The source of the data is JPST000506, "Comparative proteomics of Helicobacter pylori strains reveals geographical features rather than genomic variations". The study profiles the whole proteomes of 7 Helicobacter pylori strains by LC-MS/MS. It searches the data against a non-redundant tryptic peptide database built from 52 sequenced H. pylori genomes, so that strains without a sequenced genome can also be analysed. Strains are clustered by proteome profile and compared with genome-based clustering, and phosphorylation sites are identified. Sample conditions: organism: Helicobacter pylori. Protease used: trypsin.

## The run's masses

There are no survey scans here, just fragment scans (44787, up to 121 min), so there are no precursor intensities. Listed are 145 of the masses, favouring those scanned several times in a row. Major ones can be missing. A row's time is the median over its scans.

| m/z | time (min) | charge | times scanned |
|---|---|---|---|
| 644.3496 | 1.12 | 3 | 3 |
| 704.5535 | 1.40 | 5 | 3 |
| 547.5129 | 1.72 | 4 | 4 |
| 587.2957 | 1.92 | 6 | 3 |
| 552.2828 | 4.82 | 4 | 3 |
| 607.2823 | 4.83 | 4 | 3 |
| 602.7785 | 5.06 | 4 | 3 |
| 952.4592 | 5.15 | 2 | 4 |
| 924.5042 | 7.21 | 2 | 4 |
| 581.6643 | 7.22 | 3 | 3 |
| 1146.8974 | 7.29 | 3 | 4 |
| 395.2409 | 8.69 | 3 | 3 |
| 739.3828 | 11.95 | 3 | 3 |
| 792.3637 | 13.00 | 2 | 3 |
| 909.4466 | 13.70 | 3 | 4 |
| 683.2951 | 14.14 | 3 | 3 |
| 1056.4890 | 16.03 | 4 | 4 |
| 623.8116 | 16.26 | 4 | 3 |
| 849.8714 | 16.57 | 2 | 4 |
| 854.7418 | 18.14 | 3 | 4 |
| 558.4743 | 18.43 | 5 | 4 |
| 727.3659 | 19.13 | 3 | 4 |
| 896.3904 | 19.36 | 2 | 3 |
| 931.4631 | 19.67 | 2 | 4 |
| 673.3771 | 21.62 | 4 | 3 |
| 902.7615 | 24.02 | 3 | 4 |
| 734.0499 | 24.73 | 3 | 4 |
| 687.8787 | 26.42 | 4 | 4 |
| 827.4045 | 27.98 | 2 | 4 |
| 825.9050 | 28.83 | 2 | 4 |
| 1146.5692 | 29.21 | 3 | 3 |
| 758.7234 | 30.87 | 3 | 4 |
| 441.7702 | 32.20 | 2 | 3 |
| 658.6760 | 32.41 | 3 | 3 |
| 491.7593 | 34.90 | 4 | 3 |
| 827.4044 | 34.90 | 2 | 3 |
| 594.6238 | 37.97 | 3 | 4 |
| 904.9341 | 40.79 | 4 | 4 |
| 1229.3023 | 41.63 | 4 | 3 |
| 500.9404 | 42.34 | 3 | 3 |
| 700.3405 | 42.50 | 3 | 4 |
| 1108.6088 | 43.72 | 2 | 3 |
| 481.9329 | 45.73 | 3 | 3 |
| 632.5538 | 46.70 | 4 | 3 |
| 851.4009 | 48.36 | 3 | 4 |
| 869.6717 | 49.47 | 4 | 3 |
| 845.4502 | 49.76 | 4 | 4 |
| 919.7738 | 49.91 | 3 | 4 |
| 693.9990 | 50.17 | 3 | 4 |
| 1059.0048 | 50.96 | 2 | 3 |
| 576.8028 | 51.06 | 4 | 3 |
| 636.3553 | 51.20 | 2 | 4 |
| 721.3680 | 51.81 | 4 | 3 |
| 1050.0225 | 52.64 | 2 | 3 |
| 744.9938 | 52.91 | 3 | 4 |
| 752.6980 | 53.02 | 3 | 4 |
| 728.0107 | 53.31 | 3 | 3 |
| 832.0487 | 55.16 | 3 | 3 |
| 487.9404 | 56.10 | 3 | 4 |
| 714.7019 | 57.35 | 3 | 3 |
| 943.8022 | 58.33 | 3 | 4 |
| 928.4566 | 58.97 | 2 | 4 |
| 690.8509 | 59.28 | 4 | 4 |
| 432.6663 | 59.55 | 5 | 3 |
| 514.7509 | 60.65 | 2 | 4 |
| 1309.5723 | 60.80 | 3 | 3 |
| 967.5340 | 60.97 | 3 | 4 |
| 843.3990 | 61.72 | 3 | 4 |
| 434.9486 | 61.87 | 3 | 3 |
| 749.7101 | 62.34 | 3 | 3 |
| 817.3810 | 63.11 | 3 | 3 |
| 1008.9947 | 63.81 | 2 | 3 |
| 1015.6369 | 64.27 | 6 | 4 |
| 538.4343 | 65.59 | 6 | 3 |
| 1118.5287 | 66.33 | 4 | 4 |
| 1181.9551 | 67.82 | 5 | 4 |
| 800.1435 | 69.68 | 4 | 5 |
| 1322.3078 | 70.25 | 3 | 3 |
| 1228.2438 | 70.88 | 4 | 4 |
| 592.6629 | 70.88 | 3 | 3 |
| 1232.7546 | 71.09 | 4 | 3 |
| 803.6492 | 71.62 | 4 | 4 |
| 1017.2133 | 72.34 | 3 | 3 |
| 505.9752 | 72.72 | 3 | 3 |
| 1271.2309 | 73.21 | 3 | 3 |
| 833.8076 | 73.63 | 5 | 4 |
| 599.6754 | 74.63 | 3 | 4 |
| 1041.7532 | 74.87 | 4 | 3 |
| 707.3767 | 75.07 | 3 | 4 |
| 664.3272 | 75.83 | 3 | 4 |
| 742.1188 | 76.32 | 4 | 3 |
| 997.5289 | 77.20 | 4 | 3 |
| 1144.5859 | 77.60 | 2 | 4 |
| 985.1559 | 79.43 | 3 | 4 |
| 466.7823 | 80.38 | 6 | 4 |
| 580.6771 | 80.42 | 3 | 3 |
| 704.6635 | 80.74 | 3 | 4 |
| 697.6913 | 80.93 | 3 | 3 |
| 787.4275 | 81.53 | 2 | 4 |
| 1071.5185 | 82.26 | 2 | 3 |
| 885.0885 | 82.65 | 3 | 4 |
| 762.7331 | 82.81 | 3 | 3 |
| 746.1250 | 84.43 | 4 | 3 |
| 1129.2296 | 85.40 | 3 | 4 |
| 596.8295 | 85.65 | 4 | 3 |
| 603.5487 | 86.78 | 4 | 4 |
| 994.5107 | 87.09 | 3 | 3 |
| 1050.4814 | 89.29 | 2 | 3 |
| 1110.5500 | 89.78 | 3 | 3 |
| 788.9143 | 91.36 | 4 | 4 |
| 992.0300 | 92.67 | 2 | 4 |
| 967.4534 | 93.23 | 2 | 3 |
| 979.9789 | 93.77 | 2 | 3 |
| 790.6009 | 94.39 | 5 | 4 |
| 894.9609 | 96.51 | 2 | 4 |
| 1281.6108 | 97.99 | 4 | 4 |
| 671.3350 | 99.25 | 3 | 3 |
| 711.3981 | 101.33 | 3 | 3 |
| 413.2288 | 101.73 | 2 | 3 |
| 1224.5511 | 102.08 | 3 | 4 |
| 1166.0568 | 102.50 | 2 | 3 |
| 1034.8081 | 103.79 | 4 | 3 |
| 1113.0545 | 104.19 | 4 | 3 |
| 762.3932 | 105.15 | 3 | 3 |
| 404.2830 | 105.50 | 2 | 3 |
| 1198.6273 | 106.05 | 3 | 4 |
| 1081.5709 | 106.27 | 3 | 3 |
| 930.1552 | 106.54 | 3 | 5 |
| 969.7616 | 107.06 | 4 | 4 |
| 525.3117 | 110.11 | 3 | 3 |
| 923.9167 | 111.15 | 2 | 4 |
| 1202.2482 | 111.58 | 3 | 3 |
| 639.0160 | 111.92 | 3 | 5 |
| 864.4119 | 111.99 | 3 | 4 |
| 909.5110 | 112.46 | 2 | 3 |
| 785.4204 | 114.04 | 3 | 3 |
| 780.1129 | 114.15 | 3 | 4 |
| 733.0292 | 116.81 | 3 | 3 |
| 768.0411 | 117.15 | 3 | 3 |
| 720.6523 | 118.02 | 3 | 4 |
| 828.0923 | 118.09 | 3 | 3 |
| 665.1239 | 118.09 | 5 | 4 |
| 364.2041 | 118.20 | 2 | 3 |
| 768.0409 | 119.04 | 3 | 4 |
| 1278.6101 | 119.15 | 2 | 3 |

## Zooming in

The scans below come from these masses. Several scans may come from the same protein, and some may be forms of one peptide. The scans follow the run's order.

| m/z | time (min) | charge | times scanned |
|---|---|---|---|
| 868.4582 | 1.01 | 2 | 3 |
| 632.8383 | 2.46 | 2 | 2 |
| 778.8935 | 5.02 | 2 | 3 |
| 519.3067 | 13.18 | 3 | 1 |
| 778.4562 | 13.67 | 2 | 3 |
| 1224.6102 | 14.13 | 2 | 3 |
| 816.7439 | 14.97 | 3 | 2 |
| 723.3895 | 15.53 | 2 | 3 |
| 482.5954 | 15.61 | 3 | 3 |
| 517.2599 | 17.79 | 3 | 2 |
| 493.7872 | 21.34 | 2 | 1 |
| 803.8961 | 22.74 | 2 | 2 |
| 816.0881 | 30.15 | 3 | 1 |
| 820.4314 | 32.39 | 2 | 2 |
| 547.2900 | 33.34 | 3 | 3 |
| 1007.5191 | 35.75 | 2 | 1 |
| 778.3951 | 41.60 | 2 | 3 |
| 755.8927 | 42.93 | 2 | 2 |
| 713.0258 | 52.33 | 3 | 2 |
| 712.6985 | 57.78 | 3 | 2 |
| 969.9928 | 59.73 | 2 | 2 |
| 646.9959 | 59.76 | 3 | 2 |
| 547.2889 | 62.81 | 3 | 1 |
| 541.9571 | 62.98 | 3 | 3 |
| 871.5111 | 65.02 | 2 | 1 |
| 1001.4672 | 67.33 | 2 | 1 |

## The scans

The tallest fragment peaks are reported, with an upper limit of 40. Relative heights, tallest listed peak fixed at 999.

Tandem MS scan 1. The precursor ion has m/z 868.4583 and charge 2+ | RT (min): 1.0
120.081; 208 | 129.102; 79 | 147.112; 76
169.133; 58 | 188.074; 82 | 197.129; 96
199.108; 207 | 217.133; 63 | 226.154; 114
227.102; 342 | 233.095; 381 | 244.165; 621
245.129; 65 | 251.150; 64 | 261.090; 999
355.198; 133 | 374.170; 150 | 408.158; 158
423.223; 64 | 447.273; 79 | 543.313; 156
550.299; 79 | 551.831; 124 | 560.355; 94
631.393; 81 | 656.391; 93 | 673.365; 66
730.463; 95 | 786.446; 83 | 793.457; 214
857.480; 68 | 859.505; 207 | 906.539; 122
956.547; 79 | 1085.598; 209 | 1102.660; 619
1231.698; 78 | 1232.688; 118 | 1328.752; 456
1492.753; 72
Suggested sequence: MEFPEPVIHIAVEPK [firm]
Identified fragments: imm. F 120.081, y1-H2O 129.102, y1 147.112, int(PV-CO) 169.133, int(PV) 197.129, int(PE-CO) 199.108, int(FP-CO) 217.133, y2-H2O 226.154, int(PE) 227.102, a2 233.095, y2 244.165, int(FP) 245.129, int(IH) 251.150, b2 261.090, y3-H2O 355.198, int(EFP) 374.170, b3 408.158, int(PEPV) 423.223, int(PVIH) 447.273, y5 543.313, y10^2 551.831, int(PVIHI) 560.355, int(PVIHIA) 631.393, y6 656.391, int(PEPVIH) 673.365, y7 793.457, y8 906.539, y10 1102.660, y11 1231.698, y12 1328.752, b13 1492.753

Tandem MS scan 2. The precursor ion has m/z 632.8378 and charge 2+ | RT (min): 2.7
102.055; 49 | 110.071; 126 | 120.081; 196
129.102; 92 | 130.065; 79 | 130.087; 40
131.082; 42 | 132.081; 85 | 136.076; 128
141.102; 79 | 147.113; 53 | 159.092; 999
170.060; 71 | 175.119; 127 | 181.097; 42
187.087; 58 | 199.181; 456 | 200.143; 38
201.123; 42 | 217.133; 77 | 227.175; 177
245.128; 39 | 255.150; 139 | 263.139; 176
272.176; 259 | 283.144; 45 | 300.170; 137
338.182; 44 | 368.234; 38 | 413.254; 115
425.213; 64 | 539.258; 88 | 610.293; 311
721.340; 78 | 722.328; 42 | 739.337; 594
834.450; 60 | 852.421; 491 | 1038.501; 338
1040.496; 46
Suggested sequence: LLWLEANSYR [firm]
Identified fragments: imm. E 102.055, imm. Y 136.076, imm. W 159.092, y1 175.119, a2 199.181, b2 227.175, int(LW-CO) 272.176, int(LW) 300.170, y2 338.182, b3 413.254, y3 425.213, y4 539.258, y5 610.293, y6 739.337, y7 852.421, y8 1038.501

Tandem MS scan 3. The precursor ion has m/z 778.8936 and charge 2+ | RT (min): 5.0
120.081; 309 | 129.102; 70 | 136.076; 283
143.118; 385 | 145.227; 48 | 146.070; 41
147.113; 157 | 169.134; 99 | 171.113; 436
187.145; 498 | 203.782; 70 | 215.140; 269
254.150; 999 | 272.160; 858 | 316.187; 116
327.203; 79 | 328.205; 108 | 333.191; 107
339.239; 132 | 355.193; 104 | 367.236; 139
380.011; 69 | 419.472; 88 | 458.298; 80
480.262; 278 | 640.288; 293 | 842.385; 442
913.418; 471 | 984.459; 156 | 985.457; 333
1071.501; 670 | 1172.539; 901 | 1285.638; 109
Suggested sequence: GITITSAATTC[Carbamidomethyl]FWK [firm]
Identified fragments: imm. F 120.081, y1-H2O 129.102, a2 143.118, y1 147.113, b2 171.113, int(IT-CO) 187.145, int(IT) 215.140, b3-H2O 254.150, b3 272.160, int(TIT) 316.187, y2 333.191, b4-H2O 367.236, y3 480.262, y4 640.288, y6 842.385, y7 913.418, y8 984.459, y9 1071.501, y10 1172.539, y11 1285.638

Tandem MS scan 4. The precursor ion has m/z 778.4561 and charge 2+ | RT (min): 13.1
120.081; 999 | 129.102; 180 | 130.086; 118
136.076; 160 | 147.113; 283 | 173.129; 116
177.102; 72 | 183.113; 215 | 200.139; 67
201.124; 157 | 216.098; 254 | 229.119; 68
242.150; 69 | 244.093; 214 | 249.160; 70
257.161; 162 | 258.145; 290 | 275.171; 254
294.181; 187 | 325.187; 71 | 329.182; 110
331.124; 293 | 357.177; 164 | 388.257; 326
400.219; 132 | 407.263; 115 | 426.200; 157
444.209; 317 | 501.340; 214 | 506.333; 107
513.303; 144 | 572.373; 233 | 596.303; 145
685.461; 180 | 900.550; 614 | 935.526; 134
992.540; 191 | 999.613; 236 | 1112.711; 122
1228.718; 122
Suggested sequence: LSQDLVSQIALIQK [firm]
Identified fragments: y1-H2O 129.102, y1-NH3 130.086, y1 147.113, a2 173.129, b2-H2O 183.113, b2 201.124, int(SQ) 216.098, int(DL) 229.119, int(QI) 242.150, int(QD) 244.093, y2-H2O 257.161, y2-NH3 258.145, y2 275.171, b3 329.182, int(SQD) 331.124, int(QDL) 357.177, y3 388.257, int(SQIA) 400.219, y7^2 407.263, b4-H2O 426.200, b4 444.209, y4 501.340, y5 572.373, y6 685.461, y8 900.550, y9 999.613, y10 1112.711

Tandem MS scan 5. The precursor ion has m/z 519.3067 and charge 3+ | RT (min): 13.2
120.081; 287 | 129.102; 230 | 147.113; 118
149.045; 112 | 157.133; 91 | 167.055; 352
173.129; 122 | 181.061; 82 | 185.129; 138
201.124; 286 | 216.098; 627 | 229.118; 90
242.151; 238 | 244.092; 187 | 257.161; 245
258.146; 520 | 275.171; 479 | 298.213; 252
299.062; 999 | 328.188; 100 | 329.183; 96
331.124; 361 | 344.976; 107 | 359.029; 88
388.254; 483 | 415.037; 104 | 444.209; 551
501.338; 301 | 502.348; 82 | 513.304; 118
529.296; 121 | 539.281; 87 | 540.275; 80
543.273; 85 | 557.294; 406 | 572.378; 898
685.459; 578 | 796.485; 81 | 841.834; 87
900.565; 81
Same neutral mass as scan 4, at another charge and at about the same time. Recurring here: scan 4's b3, b4, y1, y2, y3, y4, y5 and y6.
Suggested sequence: LSQDLVSQIALIQK [firm]
Identified fragments: y1-H2O 129.102, y1 147.113, int(IA-CO) 157.133, a2 173.129, int(IA) 185.129, b2 201.124, int(SQ) 216.098, int(DL) 229.118, int(QI) 242.151, int(QD) 244.092, y2-H2O 257.161, y2-NH3 258.146, y2 275.171, int(IAL) 298.213, int(DLV) 328.188, b3 329.183, int(SQD) 331.124, y3 388.254, b4 444.209, y4 501.338, y4 M+1 502.348, precursor-H2O^3 513.304, a5 529.296, b5-H2O 539.281, b5 557.294, y5 572.378, y6 685.459

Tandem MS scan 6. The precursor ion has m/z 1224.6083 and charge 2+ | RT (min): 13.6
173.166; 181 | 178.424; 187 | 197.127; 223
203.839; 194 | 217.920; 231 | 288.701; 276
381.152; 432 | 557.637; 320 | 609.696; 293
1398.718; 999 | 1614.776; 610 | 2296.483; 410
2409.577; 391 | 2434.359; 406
Suggested sequence: DHQINLIDTPGHVDFTIEVER [tentative]
Identified fragments: b3 381.152, y12 1398.718, y14 1614.776

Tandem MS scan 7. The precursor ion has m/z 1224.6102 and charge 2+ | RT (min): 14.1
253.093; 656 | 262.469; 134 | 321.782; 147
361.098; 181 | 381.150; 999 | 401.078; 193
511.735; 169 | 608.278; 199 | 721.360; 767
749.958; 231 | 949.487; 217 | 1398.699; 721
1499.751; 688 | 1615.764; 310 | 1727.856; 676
Suggested sequence: DHQINLIDTPGHVDFTIEVER [good]
Identified fragments: b2 253.093, b3 381.150, b5 608.278, b6 721.360, y12 1398.699, y13 1499.751, y15 1727.856

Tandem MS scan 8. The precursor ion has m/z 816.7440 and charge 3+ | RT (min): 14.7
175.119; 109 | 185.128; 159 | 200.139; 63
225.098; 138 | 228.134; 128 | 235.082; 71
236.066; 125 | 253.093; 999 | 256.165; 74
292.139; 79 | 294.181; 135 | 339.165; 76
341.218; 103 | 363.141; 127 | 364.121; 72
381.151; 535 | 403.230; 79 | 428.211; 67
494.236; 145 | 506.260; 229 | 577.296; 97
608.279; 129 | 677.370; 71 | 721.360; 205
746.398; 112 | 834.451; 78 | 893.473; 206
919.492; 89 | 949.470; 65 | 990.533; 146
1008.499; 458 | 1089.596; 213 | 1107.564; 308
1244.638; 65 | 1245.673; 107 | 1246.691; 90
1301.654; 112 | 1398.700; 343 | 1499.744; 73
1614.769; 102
The same neutral mass as scan 7, at another charge. The peaks in common include scan 7's b2, b3, b5, b6, y12 and y13.
Suggested sequence: DHQINLIDTPGHVDFTIEVER [firm]
Identified fragments: y1 175.119, int(IN-CO) 200.139, a2 225.098, int(IN) 228.134, b2-H2O 235.082, b2 253.093, int(PGH) 292.139, int(INL) 341.218, b3-H2O 363.141, b3-NH3 364.121, b3 381.151, y3 403.230, b4 494.236, b5 608.279, b6 721.360, y6 746.398, b7 834.451, y7 893.473, b8 949.470, y8 1008.499, y9 1107.564, y10 1244.638, y11 1301.654, y12 1398.700, y13 1499.744, y14 1614.769

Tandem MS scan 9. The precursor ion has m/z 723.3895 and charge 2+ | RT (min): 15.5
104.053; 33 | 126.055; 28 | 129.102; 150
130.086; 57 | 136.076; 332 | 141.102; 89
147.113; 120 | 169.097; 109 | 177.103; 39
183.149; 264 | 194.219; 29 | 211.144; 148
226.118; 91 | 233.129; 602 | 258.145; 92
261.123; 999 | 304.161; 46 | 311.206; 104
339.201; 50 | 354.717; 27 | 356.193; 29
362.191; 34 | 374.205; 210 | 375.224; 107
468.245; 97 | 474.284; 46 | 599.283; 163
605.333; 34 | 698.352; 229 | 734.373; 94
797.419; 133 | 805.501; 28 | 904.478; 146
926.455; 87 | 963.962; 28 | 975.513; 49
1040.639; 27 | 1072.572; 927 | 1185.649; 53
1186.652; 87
Suggested sequence: YPIPAGIEMVVEK [firm]
Identified fragments: imm. M 104.053, y1-H2O 129.102, y1-NH3 130.086, imm. Y 136.076, int(PA-CO) 141.102, y1 147.113, int(PA) 169.097, int(PI-CO) 183.149, int(PI) 211.144, int(PAG) 226.118, a2 233.129, y2-H2O 258.145, b2 261.123, int(IPAG) 339.201, b3-H2O 356.193, b3 374.205, y3 375.224, int(PAGIE) 468.245, y4 474.284, int(PAGIEM) 599.283, y5 605.333, y6 734.373, y8 904.478, y9 975.513, y10 1072.572, y11 1185.649

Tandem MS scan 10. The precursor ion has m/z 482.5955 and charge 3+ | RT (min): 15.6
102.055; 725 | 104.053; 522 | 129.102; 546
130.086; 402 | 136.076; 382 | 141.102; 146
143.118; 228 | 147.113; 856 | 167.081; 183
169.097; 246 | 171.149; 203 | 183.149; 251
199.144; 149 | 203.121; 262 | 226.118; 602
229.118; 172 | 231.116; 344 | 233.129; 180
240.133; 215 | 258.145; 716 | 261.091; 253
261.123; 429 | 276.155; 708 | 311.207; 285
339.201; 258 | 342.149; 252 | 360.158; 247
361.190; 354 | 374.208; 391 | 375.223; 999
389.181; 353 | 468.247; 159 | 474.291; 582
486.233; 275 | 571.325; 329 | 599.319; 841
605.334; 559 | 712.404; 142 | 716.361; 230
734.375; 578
Same neutral mass as scan 9, at another charge and at about the same time. Shared peaks include scan 9's b2, b3, y1, y3, y4, y5 and y6.
Suggested sequence: YPIPAGIEMVVEK [firm]
Identified fragments: imm. E 102.055, imm. M 104.053, y1-H2O 129.102, y1-NH3 130.086, imm. Y 136.076, int(PA-CO) 141.102, y1 147.113, int(PA) 169.097, int(VV-CO) 171.149, int(VV) 199.144, int(MV-CO) 203.121, int(PAG) 226.118, int(VE) 229.118, int(MV) 231.116, a2 233.129, y2-H2O 258.145, int(EM) 261.091, b2 261.123, y2 276.155, int(IPAG) 339.201, int(EMV-H2O) 342.149, int(EMV) 360.158, b3 374.208, y3 375.223, int(PAGIE) 468.247, y4 474.291, a6 571.325, b6 599.319, y5 605.334, b7 712.404, y6-H2O 716.361, y6 734.375

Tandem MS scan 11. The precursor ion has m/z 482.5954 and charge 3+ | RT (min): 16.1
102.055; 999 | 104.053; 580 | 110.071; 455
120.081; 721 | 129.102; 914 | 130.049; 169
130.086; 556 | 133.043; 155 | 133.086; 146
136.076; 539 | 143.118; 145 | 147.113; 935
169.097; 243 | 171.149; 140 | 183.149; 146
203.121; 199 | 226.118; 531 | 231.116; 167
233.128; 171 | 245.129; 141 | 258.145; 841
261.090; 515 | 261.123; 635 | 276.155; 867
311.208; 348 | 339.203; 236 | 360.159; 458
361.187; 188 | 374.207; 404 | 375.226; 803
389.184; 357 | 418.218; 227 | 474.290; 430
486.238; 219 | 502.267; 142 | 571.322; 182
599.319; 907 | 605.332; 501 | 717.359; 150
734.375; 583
Same neutral mass as scan 9, at another charge. Recurring here: that scan's b2, b3, y1, y3, y4, y5 and y6.
Suggested sequence: YPIPAGIEMVVEK [firm]
Identified fragments: imm. E 102.055, imm. M 104.053, y1-H2O 129.102, y1-NH3 130.086, imm. Y 136.076, y1 147.113, int(PA) 169.097, int(MV-CO) 203.121, int(PAG) 226.118, int(MV) 231.116, a2 233.128, y2-H2O 258.145, int(EM) 261.090, b2 261.123, y2 276.155, int(IPAG) 339.203, int(EMV) 360.159, b3 374.207, y3 375.226, y4 474.290, a6 571.322, b6 599.319, y5 605.332, y6 734.375

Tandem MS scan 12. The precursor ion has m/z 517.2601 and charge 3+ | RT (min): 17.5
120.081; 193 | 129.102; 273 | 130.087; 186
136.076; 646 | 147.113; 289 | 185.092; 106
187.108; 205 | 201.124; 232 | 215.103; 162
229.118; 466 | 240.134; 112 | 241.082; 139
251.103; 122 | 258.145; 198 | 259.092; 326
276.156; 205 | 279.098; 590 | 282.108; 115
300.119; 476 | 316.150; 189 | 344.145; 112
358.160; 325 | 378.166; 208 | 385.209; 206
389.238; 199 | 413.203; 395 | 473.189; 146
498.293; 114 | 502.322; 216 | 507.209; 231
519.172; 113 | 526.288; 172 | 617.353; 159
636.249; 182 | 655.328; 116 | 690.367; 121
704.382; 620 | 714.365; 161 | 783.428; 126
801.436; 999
Suggested sequence: YDVEEIPSDLLEK [firm]
Identified fragments: y1-H2O 129.102, y1-NH3 130.087, imm. Y 136.076, y1 147.113, int(PS) 185.092, int(DV-CO) 187.108, int(VE-CO) 201.124, int(DV) 215.103, int(VE) 229.118, int(EE-H2O) 241.082, a2 251.103, y2-H2O 258.145, int(EE) 259.092, y2 276.156, b2 279.098, int(PSD-H2O) 282.108, int(PSD) 300.119, int(SDL) 316.150, int(DVE) 344.145, int(VEE) 358.160, b3 378.166, y3 389.238, int(IPSD) 413.203, int(DVEE) 473.189, y4 502.322, b4 507.209, int(PSDLL) 526.288, y5 617.353, b5 636.249, int(PSDLLE) 655.328, y6 704.382, y7-H2O 783.428, y7 801.436

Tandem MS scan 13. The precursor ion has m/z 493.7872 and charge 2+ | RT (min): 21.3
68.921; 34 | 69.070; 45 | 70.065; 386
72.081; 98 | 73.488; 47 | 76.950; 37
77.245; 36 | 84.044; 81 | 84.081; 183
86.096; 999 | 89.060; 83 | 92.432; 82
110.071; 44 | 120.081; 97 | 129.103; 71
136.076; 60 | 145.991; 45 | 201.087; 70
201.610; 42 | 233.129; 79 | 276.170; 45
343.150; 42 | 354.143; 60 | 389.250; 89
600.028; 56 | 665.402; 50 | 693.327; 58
Suggested sequence: [Gln->pyro-Glu]-QLPYIITR [fair]
Identified fragments: imm. P 70.065, a1 84.044, imm. L/I 86.096, imm. Y 136.076, y2 276.170, y3 389.250, y5 665.402

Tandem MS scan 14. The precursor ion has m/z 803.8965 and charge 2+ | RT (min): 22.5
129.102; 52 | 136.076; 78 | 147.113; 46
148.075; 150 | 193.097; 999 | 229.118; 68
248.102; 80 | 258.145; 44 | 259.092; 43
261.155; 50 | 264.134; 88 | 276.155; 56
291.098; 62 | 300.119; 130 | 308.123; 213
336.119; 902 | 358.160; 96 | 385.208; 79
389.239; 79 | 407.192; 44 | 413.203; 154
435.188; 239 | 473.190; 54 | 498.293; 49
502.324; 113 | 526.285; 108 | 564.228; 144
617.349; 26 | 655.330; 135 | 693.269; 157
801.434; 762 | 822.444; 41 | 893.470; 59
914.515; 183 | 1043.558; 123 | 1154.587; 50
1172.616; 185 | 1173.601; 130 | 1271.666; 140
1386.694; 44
Against scan 12, the neutral mass is about 57.02 Da heavier. Shared peaks include scan 12's y1, y2, y3, y4, y5 and y7. Moved by the same mass: that scan's b2 to 336.119, b3 to 435.188, b4 to 564.228, b5 to 693.269.
Suggested sequence: [Carbamidomethyl]-YDVEEIPSDLLEK [good]
Identified fragments: y1-H2O 129.102, imm. Y 136.076, y1 147.113, a1 193.097, int(VE) 229.118, y2-H2O 258.145, int(EE) 259.092, y2 276.155, int(PSD) 300.119, a2 308.123, b2 336.119, int(VEE) 358.160, y3 389.239, a3 407.192, int(IPSD) 413.203, b3 435.188, int(DVEE) 473.190, y4 502.324, int(PSDLL) 526.285, b4 564.228, y5 617.349, int(PSDLLE) 655.330, b5 693.269, y7 801.434, y8 914.515, y9 1043.558, y10-H2O 1154.587, y10 1172.616, y10 M+1 1173.601, y11 1271.666, y12 1386.694

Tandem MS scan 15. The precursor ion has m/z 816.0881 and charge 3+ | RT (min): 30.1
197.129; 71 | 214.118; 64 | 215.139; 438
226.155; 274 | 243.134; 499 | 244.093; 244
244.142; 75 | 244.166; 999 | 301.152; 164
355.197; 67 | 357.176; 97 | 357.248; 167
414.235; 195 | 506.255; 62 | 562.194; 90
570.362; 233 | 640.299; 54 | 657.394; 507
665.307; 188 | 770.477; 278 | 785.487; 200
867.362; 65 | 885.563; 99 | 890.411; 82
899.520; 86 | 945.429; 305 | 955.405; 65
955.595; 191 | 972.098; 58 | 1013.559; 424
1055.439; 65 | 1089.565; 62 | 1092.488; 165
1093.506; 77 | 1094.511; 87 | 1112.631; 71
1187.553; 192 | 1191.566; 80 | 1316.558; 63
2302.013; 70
Suggested sequence: LEPKEPGSGYEFVNEISGGVIPK [good]
Identified fragments: int(VN) 214.118, a2 215.139, y2-H2O 226.155, b2 243.134, int(NE) 244.093, b2 M+1 244.142, y2 244.166, int(SGGV) 301.152, int(EPK) 355.197, int(NEI) 357.176, y3 357.248, y6 570.362, y7 657.394, y8 770.477, y9 899.520, y10 1013.559, y11 1112.631, b11 1187.553

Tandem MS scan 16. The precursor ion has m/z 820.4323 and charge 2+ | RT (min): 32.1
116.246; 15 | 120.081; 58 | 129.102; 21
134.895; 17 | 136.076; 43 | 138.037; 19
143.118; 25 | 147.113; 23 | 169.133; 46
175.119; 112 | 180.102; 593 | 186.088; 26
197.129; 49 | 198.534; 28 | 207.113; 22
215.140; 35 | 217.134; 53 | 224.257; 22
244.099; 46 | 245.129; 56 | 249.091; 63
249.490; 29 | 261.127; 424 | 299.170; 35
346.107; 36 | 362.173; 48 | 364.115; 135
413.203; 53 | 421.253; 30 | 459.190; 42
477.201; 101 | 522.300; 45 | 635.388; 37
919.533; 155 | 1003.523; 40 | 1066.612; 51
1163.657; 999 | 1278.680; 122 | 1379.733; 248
Suggested sequence: IM[Oxidation]TDPFVGQLTFVR [firm]
Identified fragments: imm. F 120.081, y1 175.119, int(GQ) 186.088, b2-CH4SO 197.129, int(LT) 215.140, int(PF-CO) 217.134, int(PF) 245.129, int(M[Oxidation]T) 249.091, b2 261.127, int(GQL) 299.170, int(M[Oxidation]TD-H2O) 346.107, b3 362.173, int(M[Oxidation]TD) 364.115, b4-CH4SO 413.203, y3 421.253, b4-H2O 459.190, b4 477.201, y4 522.300, y5 635.388, y8 919.533, y9 1066.612, y10 1163.657, y11 1278.680, y12 1379.733

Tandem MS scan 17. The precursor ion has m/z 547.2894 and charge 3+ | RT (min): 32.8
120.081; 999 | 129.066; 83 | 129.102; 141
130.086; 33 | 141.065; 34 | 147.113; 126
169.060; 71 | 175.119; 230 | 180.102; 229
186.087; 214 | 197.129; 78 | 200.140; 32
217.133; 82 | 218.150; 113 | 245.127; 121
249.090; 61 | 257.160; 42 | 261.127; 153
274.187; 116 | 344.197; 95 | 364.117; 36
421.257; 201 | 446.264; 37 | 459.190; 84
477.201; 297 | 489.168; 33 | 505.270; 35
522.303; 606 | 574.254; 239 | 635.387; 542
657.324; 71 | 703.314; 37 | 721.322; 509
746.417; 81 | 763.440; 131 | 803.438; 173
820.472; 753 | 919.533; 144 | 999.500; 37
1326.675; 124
Same neutral mass as scan 16, in a different charge state. Recurring here: scan 16's b2, b4, y1, y3, y4, y5 and y8.
Suggested sequence: IM[Oxidation]TDPFVGQLTFVR [firm]
Identified fragments: imm. F 120.081, y1 175.119, int(GQ) 186.087, b2-CH4SO 197.129, int(PF-CO) 217.133, int(PF) 245.127, int(M[Oxidation]T) 249.090, y2-NH3 257.160, b2 261.127, y2 274.187, int(PFV) 344.197, int(M[Oxidation]TD) 364.117, y3 421.257, b4-H2O 459.190, b4 477.201, y4 522.303, b5 574.254, y5 635.387, b6-CH4SO 657.324, b6-H2O 703.314, b6 721.322, y6-NH3 746.417, y6 763.440, y7-NH3 803.438, y7 820.472, y8 919.533

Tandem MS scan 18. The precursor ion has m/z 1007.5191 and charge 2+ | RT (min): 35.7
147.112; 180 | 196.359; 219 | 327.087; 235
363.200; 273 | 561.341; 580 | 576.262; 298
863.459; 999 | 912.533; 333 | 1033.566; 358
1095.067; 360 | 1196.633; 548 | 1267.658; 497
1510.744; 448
Suggested sequence: GLGYLNEAYGISQSPFVAK [good]
Identified fragments: y1 147.112, y5 561.341, y8 863.459, y10 1033.566, y11 1196.633, y12 1267.658, y14 1510.744

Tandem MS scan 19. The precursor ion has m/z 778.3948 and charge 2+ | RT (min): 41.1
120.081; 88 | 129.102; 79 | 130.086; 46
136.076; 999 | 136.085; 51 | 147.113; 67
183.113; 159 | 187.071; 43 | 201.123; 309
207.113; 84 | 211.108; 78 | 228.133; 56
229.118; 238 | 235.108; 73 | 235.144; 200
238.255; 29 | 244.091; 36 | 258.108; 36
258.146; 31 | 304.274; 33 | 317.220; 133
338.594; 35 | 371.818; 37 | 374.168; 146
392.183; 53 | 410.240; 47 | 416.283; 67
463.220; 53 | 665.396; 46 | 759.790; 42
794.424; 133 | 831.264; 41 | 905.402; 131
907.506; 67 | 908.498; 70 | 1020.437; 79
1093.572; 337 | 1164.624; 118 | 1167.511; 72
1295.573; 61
Suggested sequence: EVYAGEIC[Carbamidomethyl]AFVGLK [firm]
Identified fragments: imm. F 120.081, y1-H2O 129.102, y1-NH3 130.086, imm. Y 136.076, y1 147.113, int(GE) 187.071, a2 201.123, int(YA-CO) 207.113, b2-H2O 211.108, b2 229.118, int(YA) 235.108, int(AGE) 258.108, y3 317.220, b3-H2O 374.168, b3 392.183, y4 416.283, b4 463.220, y7 794.424, y8 907.506, y8 M+1 908.498, y10 1093.572

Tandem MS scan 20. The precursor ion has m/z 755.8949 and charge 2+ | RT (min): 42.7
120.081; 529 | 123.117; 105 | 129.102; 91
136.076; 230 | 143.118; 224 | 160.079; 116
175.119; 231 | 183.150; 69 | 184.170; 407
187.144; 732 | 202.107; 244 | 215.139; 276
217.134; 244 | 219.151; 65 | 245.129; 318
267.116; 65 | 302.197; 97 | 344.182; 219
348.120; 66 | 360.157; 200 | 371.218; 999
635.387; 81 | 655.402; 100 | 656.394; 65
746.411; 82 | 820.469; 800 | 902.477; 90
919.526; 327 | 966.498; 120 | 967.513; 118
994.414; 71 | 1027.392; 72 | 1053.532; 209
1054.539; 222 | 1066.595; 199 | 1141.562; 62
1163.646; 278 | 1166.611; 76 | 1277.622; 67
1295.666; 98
Relative to scan 17, this peptide measures about 129.07 Da lighter. Shared peaks include scan 17's y1, y5, y7 and y8. Moved by the same mass: that scan's b4 to 348.120 (b3 here).
Suggested sequence: MTDPFVGQLTFVR [good]
Identified fragments: imm. F 120.081, y1 175.119, b3 348.120, int(DPF) 360.157, y5 635.387, y6-NH3 746.411, y7 820.469, y8 919.526, y9 1066.595, y10 1163.646

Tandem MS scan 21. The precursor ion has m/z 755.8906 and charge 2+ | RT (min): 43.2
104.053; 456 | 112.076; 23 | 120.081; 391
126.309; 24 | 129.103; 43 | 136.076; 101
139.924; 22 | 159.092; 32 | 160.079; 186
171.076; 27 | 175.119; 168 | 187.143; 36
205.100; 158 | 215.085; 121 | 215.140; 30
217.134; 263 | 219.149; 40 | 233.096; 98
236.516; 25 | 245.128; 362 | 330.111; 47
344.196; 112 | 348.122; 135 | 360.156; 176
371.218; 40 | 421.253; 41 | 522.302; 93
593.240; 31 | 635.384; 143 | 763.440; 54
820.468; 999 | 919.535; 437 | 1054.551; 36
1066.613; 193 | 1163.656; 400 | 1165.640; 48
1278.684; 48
Same precursor as scan 20. Recurring here: that scan's b3, y1, y5, y7, y8, y9 and y10.
Suggested sequence: MTDPFVGQLTFVR [firm]
Identified fragments: imm. M 104.053, imm. F 120.081, y1 175.119, int(LT-CO) 187.143, a2 205.100, b2-H2O 215.085, int(LT) 215.140, int(PF-CO) 217.134, b2 233.096, int(PF) 245.128, b3-H2O 330.111, int(PFV) 344.196, b3 348.122, int(DPF) 360.156, y3 421.253, y4 522.302, y5 635.384, y6 763.440, y7 820.468, y8 919.535, y9 1066.613, y10 1163.656, y11 1278.684

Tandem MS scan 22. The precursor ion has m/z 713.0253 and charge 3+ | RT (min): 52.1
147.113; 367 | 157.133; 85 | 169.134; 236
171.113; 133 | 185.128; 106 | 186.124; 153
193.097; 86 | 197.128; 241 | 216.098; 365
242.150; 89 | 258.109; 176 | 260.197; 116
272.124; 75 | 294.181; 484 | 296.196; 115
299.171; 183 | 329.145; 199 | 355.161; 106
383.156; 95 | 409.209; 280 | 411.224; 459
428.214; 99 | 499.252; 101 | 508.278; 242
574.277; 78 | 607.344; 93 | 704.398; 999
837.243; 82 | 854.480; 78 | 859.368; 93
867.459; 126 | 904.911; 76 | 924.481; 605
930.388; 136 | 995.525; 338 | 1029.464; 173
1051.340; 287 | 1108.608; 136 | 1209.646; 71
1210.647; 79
Suggested sequence: GIQEAMQN[Deamidated]GVLAGYPVVDFK [good]
Identified fragments: y1 147.113, int(LA-CO) 157.133, int(PV-CO) 169.134, b2 171.113, int(LA) 185.128, int(PV) 197.128, int(IQ) 242.150, int(QE) 258.109, int(N[Deamidated]GV) 272.124, y2 294.181, int(PVV) 296.196, b3 299.171, int(QEA) 329.145, y3 409.209, int(PVVD) 411.224, b4 428.214, b5 499.252, y4 508.278, y5 607.344, y6 704.398, y7 867.459, y8 924.481, b9 930.388, y9 995.525, b10 1029.464, y10 1108.608

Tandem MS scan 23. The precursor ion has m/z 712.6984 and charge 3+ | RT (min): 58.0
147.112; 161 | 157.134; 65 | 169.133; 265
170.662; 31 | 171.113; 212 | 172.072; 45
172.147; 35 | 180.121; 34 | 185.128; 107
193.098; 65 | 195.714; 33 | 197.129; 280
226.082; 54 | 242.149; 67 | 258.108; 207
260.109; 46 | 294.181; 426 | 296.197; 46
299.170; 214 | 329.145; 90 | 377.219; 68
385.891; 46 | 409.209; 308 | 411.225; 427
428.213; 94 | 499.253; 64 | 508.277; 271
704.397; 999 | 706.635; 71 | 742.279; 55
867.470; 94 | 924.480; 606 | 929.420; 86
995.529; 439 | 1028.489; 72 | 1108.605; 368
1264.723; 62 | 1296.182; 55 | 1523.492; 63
Relative to scan 22, the neutral mass is about 0.98 Da lighter. Shared peaks include that scan's y2, y3, y4, y6, y7, y8, y9 and y10. Shifted by that mass: that scan's b9 to 929.420, b10 to 1028.489.
Suggested sequence: GIQEAMQNGVLAGYPVVDFK [firm]
Identified fragments: y1 147.112, int(LA-CO) 157.134, int(PV-CO) 169.133, b2 171.113, int(NG) 172.072, int(LA) 185.128, int(PV) 197.129, int(IQ) 242.149, int(QE) 258.108, int(MQ) 260.109, y2 294.181, int(PVV) 296.197, b3 299.170, int(QEA) 329.145, y3 409.209, int(PVVD) 411.225, b4 428.213, b5 499.253, y4 508.277, y6 704.397, y7 867.470, y8 924.480, b9 929.420, y9 995.529, b10 1028.489, y10 1108.605, y12 1264.723

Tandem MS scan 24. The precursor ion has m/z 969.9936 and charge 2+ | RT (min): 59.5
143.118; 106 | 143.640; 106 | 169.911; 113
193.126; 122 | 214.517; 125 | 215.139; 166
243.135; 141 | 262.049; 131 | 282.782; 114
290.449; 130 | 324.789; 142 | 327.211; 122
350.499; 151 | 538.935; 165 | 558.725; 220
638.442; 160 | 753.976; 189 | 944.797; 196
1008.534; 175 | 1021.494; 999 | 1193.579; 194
Suggested sequence: ELLSGFVTAPQIFC[Carbamidomethyl]SNR [tentative]
Identified fragments: a2 215.139, b2 243.135, y8 1021.494, y10 1193.579

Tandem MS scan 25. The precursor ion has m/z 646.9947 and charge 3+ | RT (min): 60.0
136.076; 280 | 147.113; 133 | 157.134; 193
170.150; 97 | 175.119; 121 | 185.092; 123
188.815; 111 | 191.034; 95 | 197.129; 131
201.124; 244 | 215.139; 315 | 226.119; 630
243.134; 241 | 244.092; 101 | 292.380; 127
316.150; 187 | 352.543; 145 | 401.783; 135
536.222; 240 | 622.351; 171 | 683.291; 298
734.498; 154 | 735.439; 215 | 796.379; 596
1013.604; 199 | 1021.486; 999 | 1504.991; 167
Suggested sequence: ELLSGFVTAPQIFC[Carbamidomethyl]SNR [good]
Identified fragments: y1 175.119, int(LS) 201.124, a2 215.139, int(PQ) 226.119, b2 243.134, y4 536.222, y5 683.291, y6 796.379, y8 1021.486

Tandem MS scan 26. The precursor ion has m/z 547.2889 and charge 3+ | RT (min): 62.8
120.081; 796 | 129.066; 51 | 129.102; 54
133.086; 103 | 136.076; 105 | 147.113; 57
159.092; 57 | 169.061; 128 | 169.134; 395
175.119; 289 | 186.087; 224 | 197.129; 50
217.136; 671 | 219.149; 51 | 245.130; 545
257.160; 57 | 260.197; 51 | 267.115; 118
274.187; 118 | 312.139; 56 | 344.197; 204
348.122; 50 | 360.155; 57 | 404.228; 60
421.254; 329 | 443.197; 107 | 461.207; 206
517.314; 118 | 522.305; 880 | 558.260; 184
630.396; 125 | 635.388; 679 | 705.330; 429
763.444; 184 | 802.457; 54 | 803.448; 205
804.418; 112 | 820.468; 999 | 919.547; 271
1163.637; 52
The same precursor as scan 17, but 30 min later. Recurring here: that scan's y1, y2, y3, y4, y5, y6, y7 and y8.
Suggested sequence: IM[Oxidation]TDPFVGQLTFVR [tentative]; IMTDP[Oxidation]FVGQLTFVR [speculative]
Localization is not certain.
Identified fragments (first sequence): imm. F 120.081, y1 175.119, int(GQ) 186.087, b2-CH4SO 197.129, int(PF-CO) 217.136, int(PF) 245.130, y2-NH3 257.160, y2 274.187, int(PFV) 344.197, int(DPF) 360.155, y3-NH3 404.228, y3 421.254, int(TDPF) 461.207, y4 522.305, y5 635.388, y6 763.444, y7-H2O 802.457, y7-NH3 803.448, y7 820.468, y8 919.547

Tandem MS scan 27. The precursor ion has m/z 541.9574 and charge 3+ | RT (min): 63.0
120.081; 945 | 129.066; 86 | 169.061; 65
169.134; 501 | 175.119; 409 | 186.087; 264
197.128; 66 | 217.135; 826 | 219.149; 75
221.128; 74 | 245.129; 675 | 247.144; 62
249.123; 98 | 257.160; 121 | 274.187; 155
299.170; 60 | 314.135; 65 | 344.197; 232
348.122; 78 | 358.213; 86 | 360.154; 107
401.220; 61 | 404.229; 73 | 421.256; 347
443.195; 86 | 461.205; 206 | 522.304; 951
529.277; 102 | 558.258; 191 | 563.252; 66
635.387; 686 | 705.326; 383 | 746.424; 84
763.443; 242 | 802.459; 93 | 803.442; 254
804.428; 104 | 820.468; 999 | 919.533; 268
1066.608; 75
Compared with scan 17, this peptide measures about 16.00 Da lighter. Recurring here: that scan's y1, y2, y3, y4, y5, y6, y7 and y8. Shifted by that mass: scan 17's b2 to 245.129, b4 to 461.205, b5 to 558.258, b6 to 705.326.
Suggested sequence: IMTDPFVGQLTFVR [firm]
Identified fragments: imm. F 120.081, y1 175.119, int(GQ) 186.087, a2 217.135, int(FV-CO) 219.149, int(TF-CO) 221.128, b2 245.129, int(FV) 247.144, int(TF) 249.123, y2-NH3 257.160, y2 274.187, int(GQL) 299.170, int(TDP) 314.135, int(PFV) 344.197, int(MTD) 348.122, int(DPF) 360.154, int(PFVG) 401.220, y3-NH3 404.229, y3 421.256, b4-H2O 443.195, b4 461.205, y4 522.304, int(PFVGQ) 529.277, b5 558.258, y5 635.387, b6 705.326, y6-NH3 746.424, y6 763.443, y7-H2O 802.459, y7-NH3 803.442, y7 820.468, y8 919.533, y9 1066.608

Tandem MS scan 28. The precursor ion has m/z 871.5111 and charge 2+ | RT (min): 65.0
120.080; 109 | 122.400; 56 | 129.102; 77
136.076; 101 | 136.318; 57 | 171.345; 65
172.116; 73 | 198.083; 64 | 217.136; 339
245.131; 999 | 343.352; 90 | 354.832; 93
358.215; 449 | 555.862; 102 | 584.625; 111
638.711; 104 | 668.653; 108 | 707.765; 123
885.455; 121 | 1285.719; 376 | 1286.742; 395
Suggested sequence: MIIVPESASISQILIK [tentative]
Identified fragments: y1-H2O 129.102, a2 217.136, b2 245.131, b3 358.215, y12 1285.719, y12 M+1 1286.742

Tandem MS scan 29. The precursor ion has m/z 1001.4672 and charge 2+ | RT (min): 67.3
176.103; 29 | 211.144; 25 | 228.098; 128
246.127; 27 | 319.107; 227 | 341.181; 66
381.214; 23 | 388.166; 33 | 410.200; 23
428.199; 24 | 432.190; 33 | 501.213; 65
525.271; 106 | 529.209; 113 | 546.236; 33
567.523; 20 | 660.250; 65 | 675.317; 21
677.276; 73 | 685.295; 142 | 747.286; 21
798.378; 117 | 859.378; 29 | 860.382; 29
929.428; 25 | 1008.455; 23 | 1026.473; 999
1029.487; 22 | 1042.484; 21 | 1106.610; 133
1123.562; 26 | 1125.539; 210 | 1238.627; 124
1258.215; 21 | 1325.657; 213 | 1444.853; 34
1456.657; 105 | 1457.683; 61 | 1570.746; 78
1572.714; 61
Suggested sequence: TGC[Carbamidomethyl]LNMSLVPMLC[Carbamidomethyl]GSSFK [firm]
Identified fragments: b3 319.107, y3 381.214, int(C[Carbamidomethyl]LN) 388.166, b4 432.190, y5 525.271, b5-NH3 529.209, b5 546.236, b6-NH3 660.250, b6 677.276, y6 685.295, b7-NH3 747.286, y7 798.378, b8-H2O 859.378, b8-H2O M+1 860.382, y8 929.428, y9-H2O 1008.455, y9 1026.473, y10 1125.539, y11 1238.627, y12 1325.657, y14 1570.746

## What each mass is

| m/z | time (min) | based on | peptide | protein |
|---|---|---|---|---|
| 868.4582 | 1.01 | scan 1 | MEFPEPVIHIAVEPK | fusA |
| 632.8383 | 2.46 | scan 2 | LLWLEANSYR | Tetratricopeptide repeat protein (A0A2A6UWK5) |
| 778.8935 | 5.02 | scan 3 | GITITSAATTC[Carbamidomethyl]FWK | fusA |
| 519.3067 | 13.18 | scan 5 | LSQDLVSQIALIQK | Tetratricopeptide repeat protein (A0A2A6UWK5) |
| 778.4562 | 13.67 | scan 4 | LSQDLVSQIALIQK | Tetratricopeptide repeat protein (A0A2A6UWK5) |
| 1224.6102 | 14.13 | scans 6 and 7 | DHQINLIDTPGHVDFTIEVER | fusA |
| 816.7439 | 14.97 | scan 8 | DHQINLIDTPGHVDFTIEVER | fusA |
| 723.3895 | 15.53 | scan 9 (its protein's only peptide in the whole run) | YPIPAGIEMVVEK | rplF (rests on one peptide) |
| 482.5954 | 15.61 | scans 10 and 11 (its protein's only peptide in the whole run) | YPIPAGIEMVVEK | rplF (rests on one peptide) |
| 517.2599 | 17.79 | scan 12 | YDVEEIPSDLLEK | fusA |
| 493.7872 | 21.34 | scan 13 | [Gln->pyro-Glu]-QLPYIITR (uncertain) | COG3014 family protein (A0AAE7PKV9), if the peptide is right |
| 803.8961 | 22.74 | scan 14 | [Carbamidomethyl]-YDVEEIPSDLLEK | fusA |
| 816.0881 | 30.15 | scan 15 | LEPKEPGSGYEFVNEISGGVIPK | fusA |
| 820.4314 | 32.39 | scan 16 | IM[Oxidation]TDPFVGQLTFVR | fusA |
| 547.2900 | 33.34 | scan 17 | IM[Oxidation]TDPFVGQLTFVR | fusA |
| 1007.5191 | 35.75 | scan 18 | GLGYLNEAYGISQSPFVAK | COG3014 family protein (A0AAE7PKV9) |
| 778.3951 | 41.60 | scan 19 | EVYAGEIC[Carbamidomethyl]AFVGLK | fusA |
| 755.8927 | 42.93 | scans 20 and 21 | MTDPFVGQLTFVR | fusA |
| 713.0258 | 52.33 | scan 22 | GIQEAMQN[Deamidated]GVLAGYPVVDFK | fusA |
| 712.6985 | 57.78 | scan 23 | GIQEAMQNGVLAGYPVVDFK | fusA |
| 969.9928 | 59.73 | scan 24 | ELLSGFVTAPQIFC[Carbamidomethyl]SNR (uncertain) | COG3014 family protein (A0AAE7PKV9), if the peptide is right |
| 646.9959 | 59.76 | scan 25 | ELLSGFVTAPQIFC[Carbamidomethyl]SNR | COG3014 family protein (A0AAE7PKV9) |
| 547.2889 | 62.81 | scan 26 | IM[Oxidation]TDPFVGQLTFVR (site uncertain) | fusA |
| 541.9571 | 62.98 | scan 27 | IMTDPFVGQLTFVR | fusA |
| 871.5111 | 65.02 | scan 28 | MIIVPESASISQILIK (uncertain) | HlyC/CorC family transporter (A0A221J920), if the peptide is right |
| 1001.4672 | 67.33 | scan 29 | TGC[Carbamidomethyl]LNMSLVPMLC[Carbamidomethyl]GSSFK | a variant or close relative of fusA |

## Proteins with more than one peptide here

- Scans 1, 3, 7, 8, 12, 14, 15, 16, 17, 19, 20, 21, 22, 23, 26, 27 and 29: 10 peptides of Elongation factor G (fusA, P56002) or of its close relatives. Scan 6 may belong here too.
- Scans 2, 4 and 5: 2 peptides of Tetratricopeptide repeat protein (B0X64_03380, A0A2A6UWK5). These scans cover residues 141-154 and 229-238 of its 331 residues.
- Scans 18 and 25: 2 peptides of COG3014 family protein (HG562_00110, A0AAE7PKV9). These scans cover residues 234-252 and 441-457 of its 476 residues. Scans 13 and 24 may belong here too.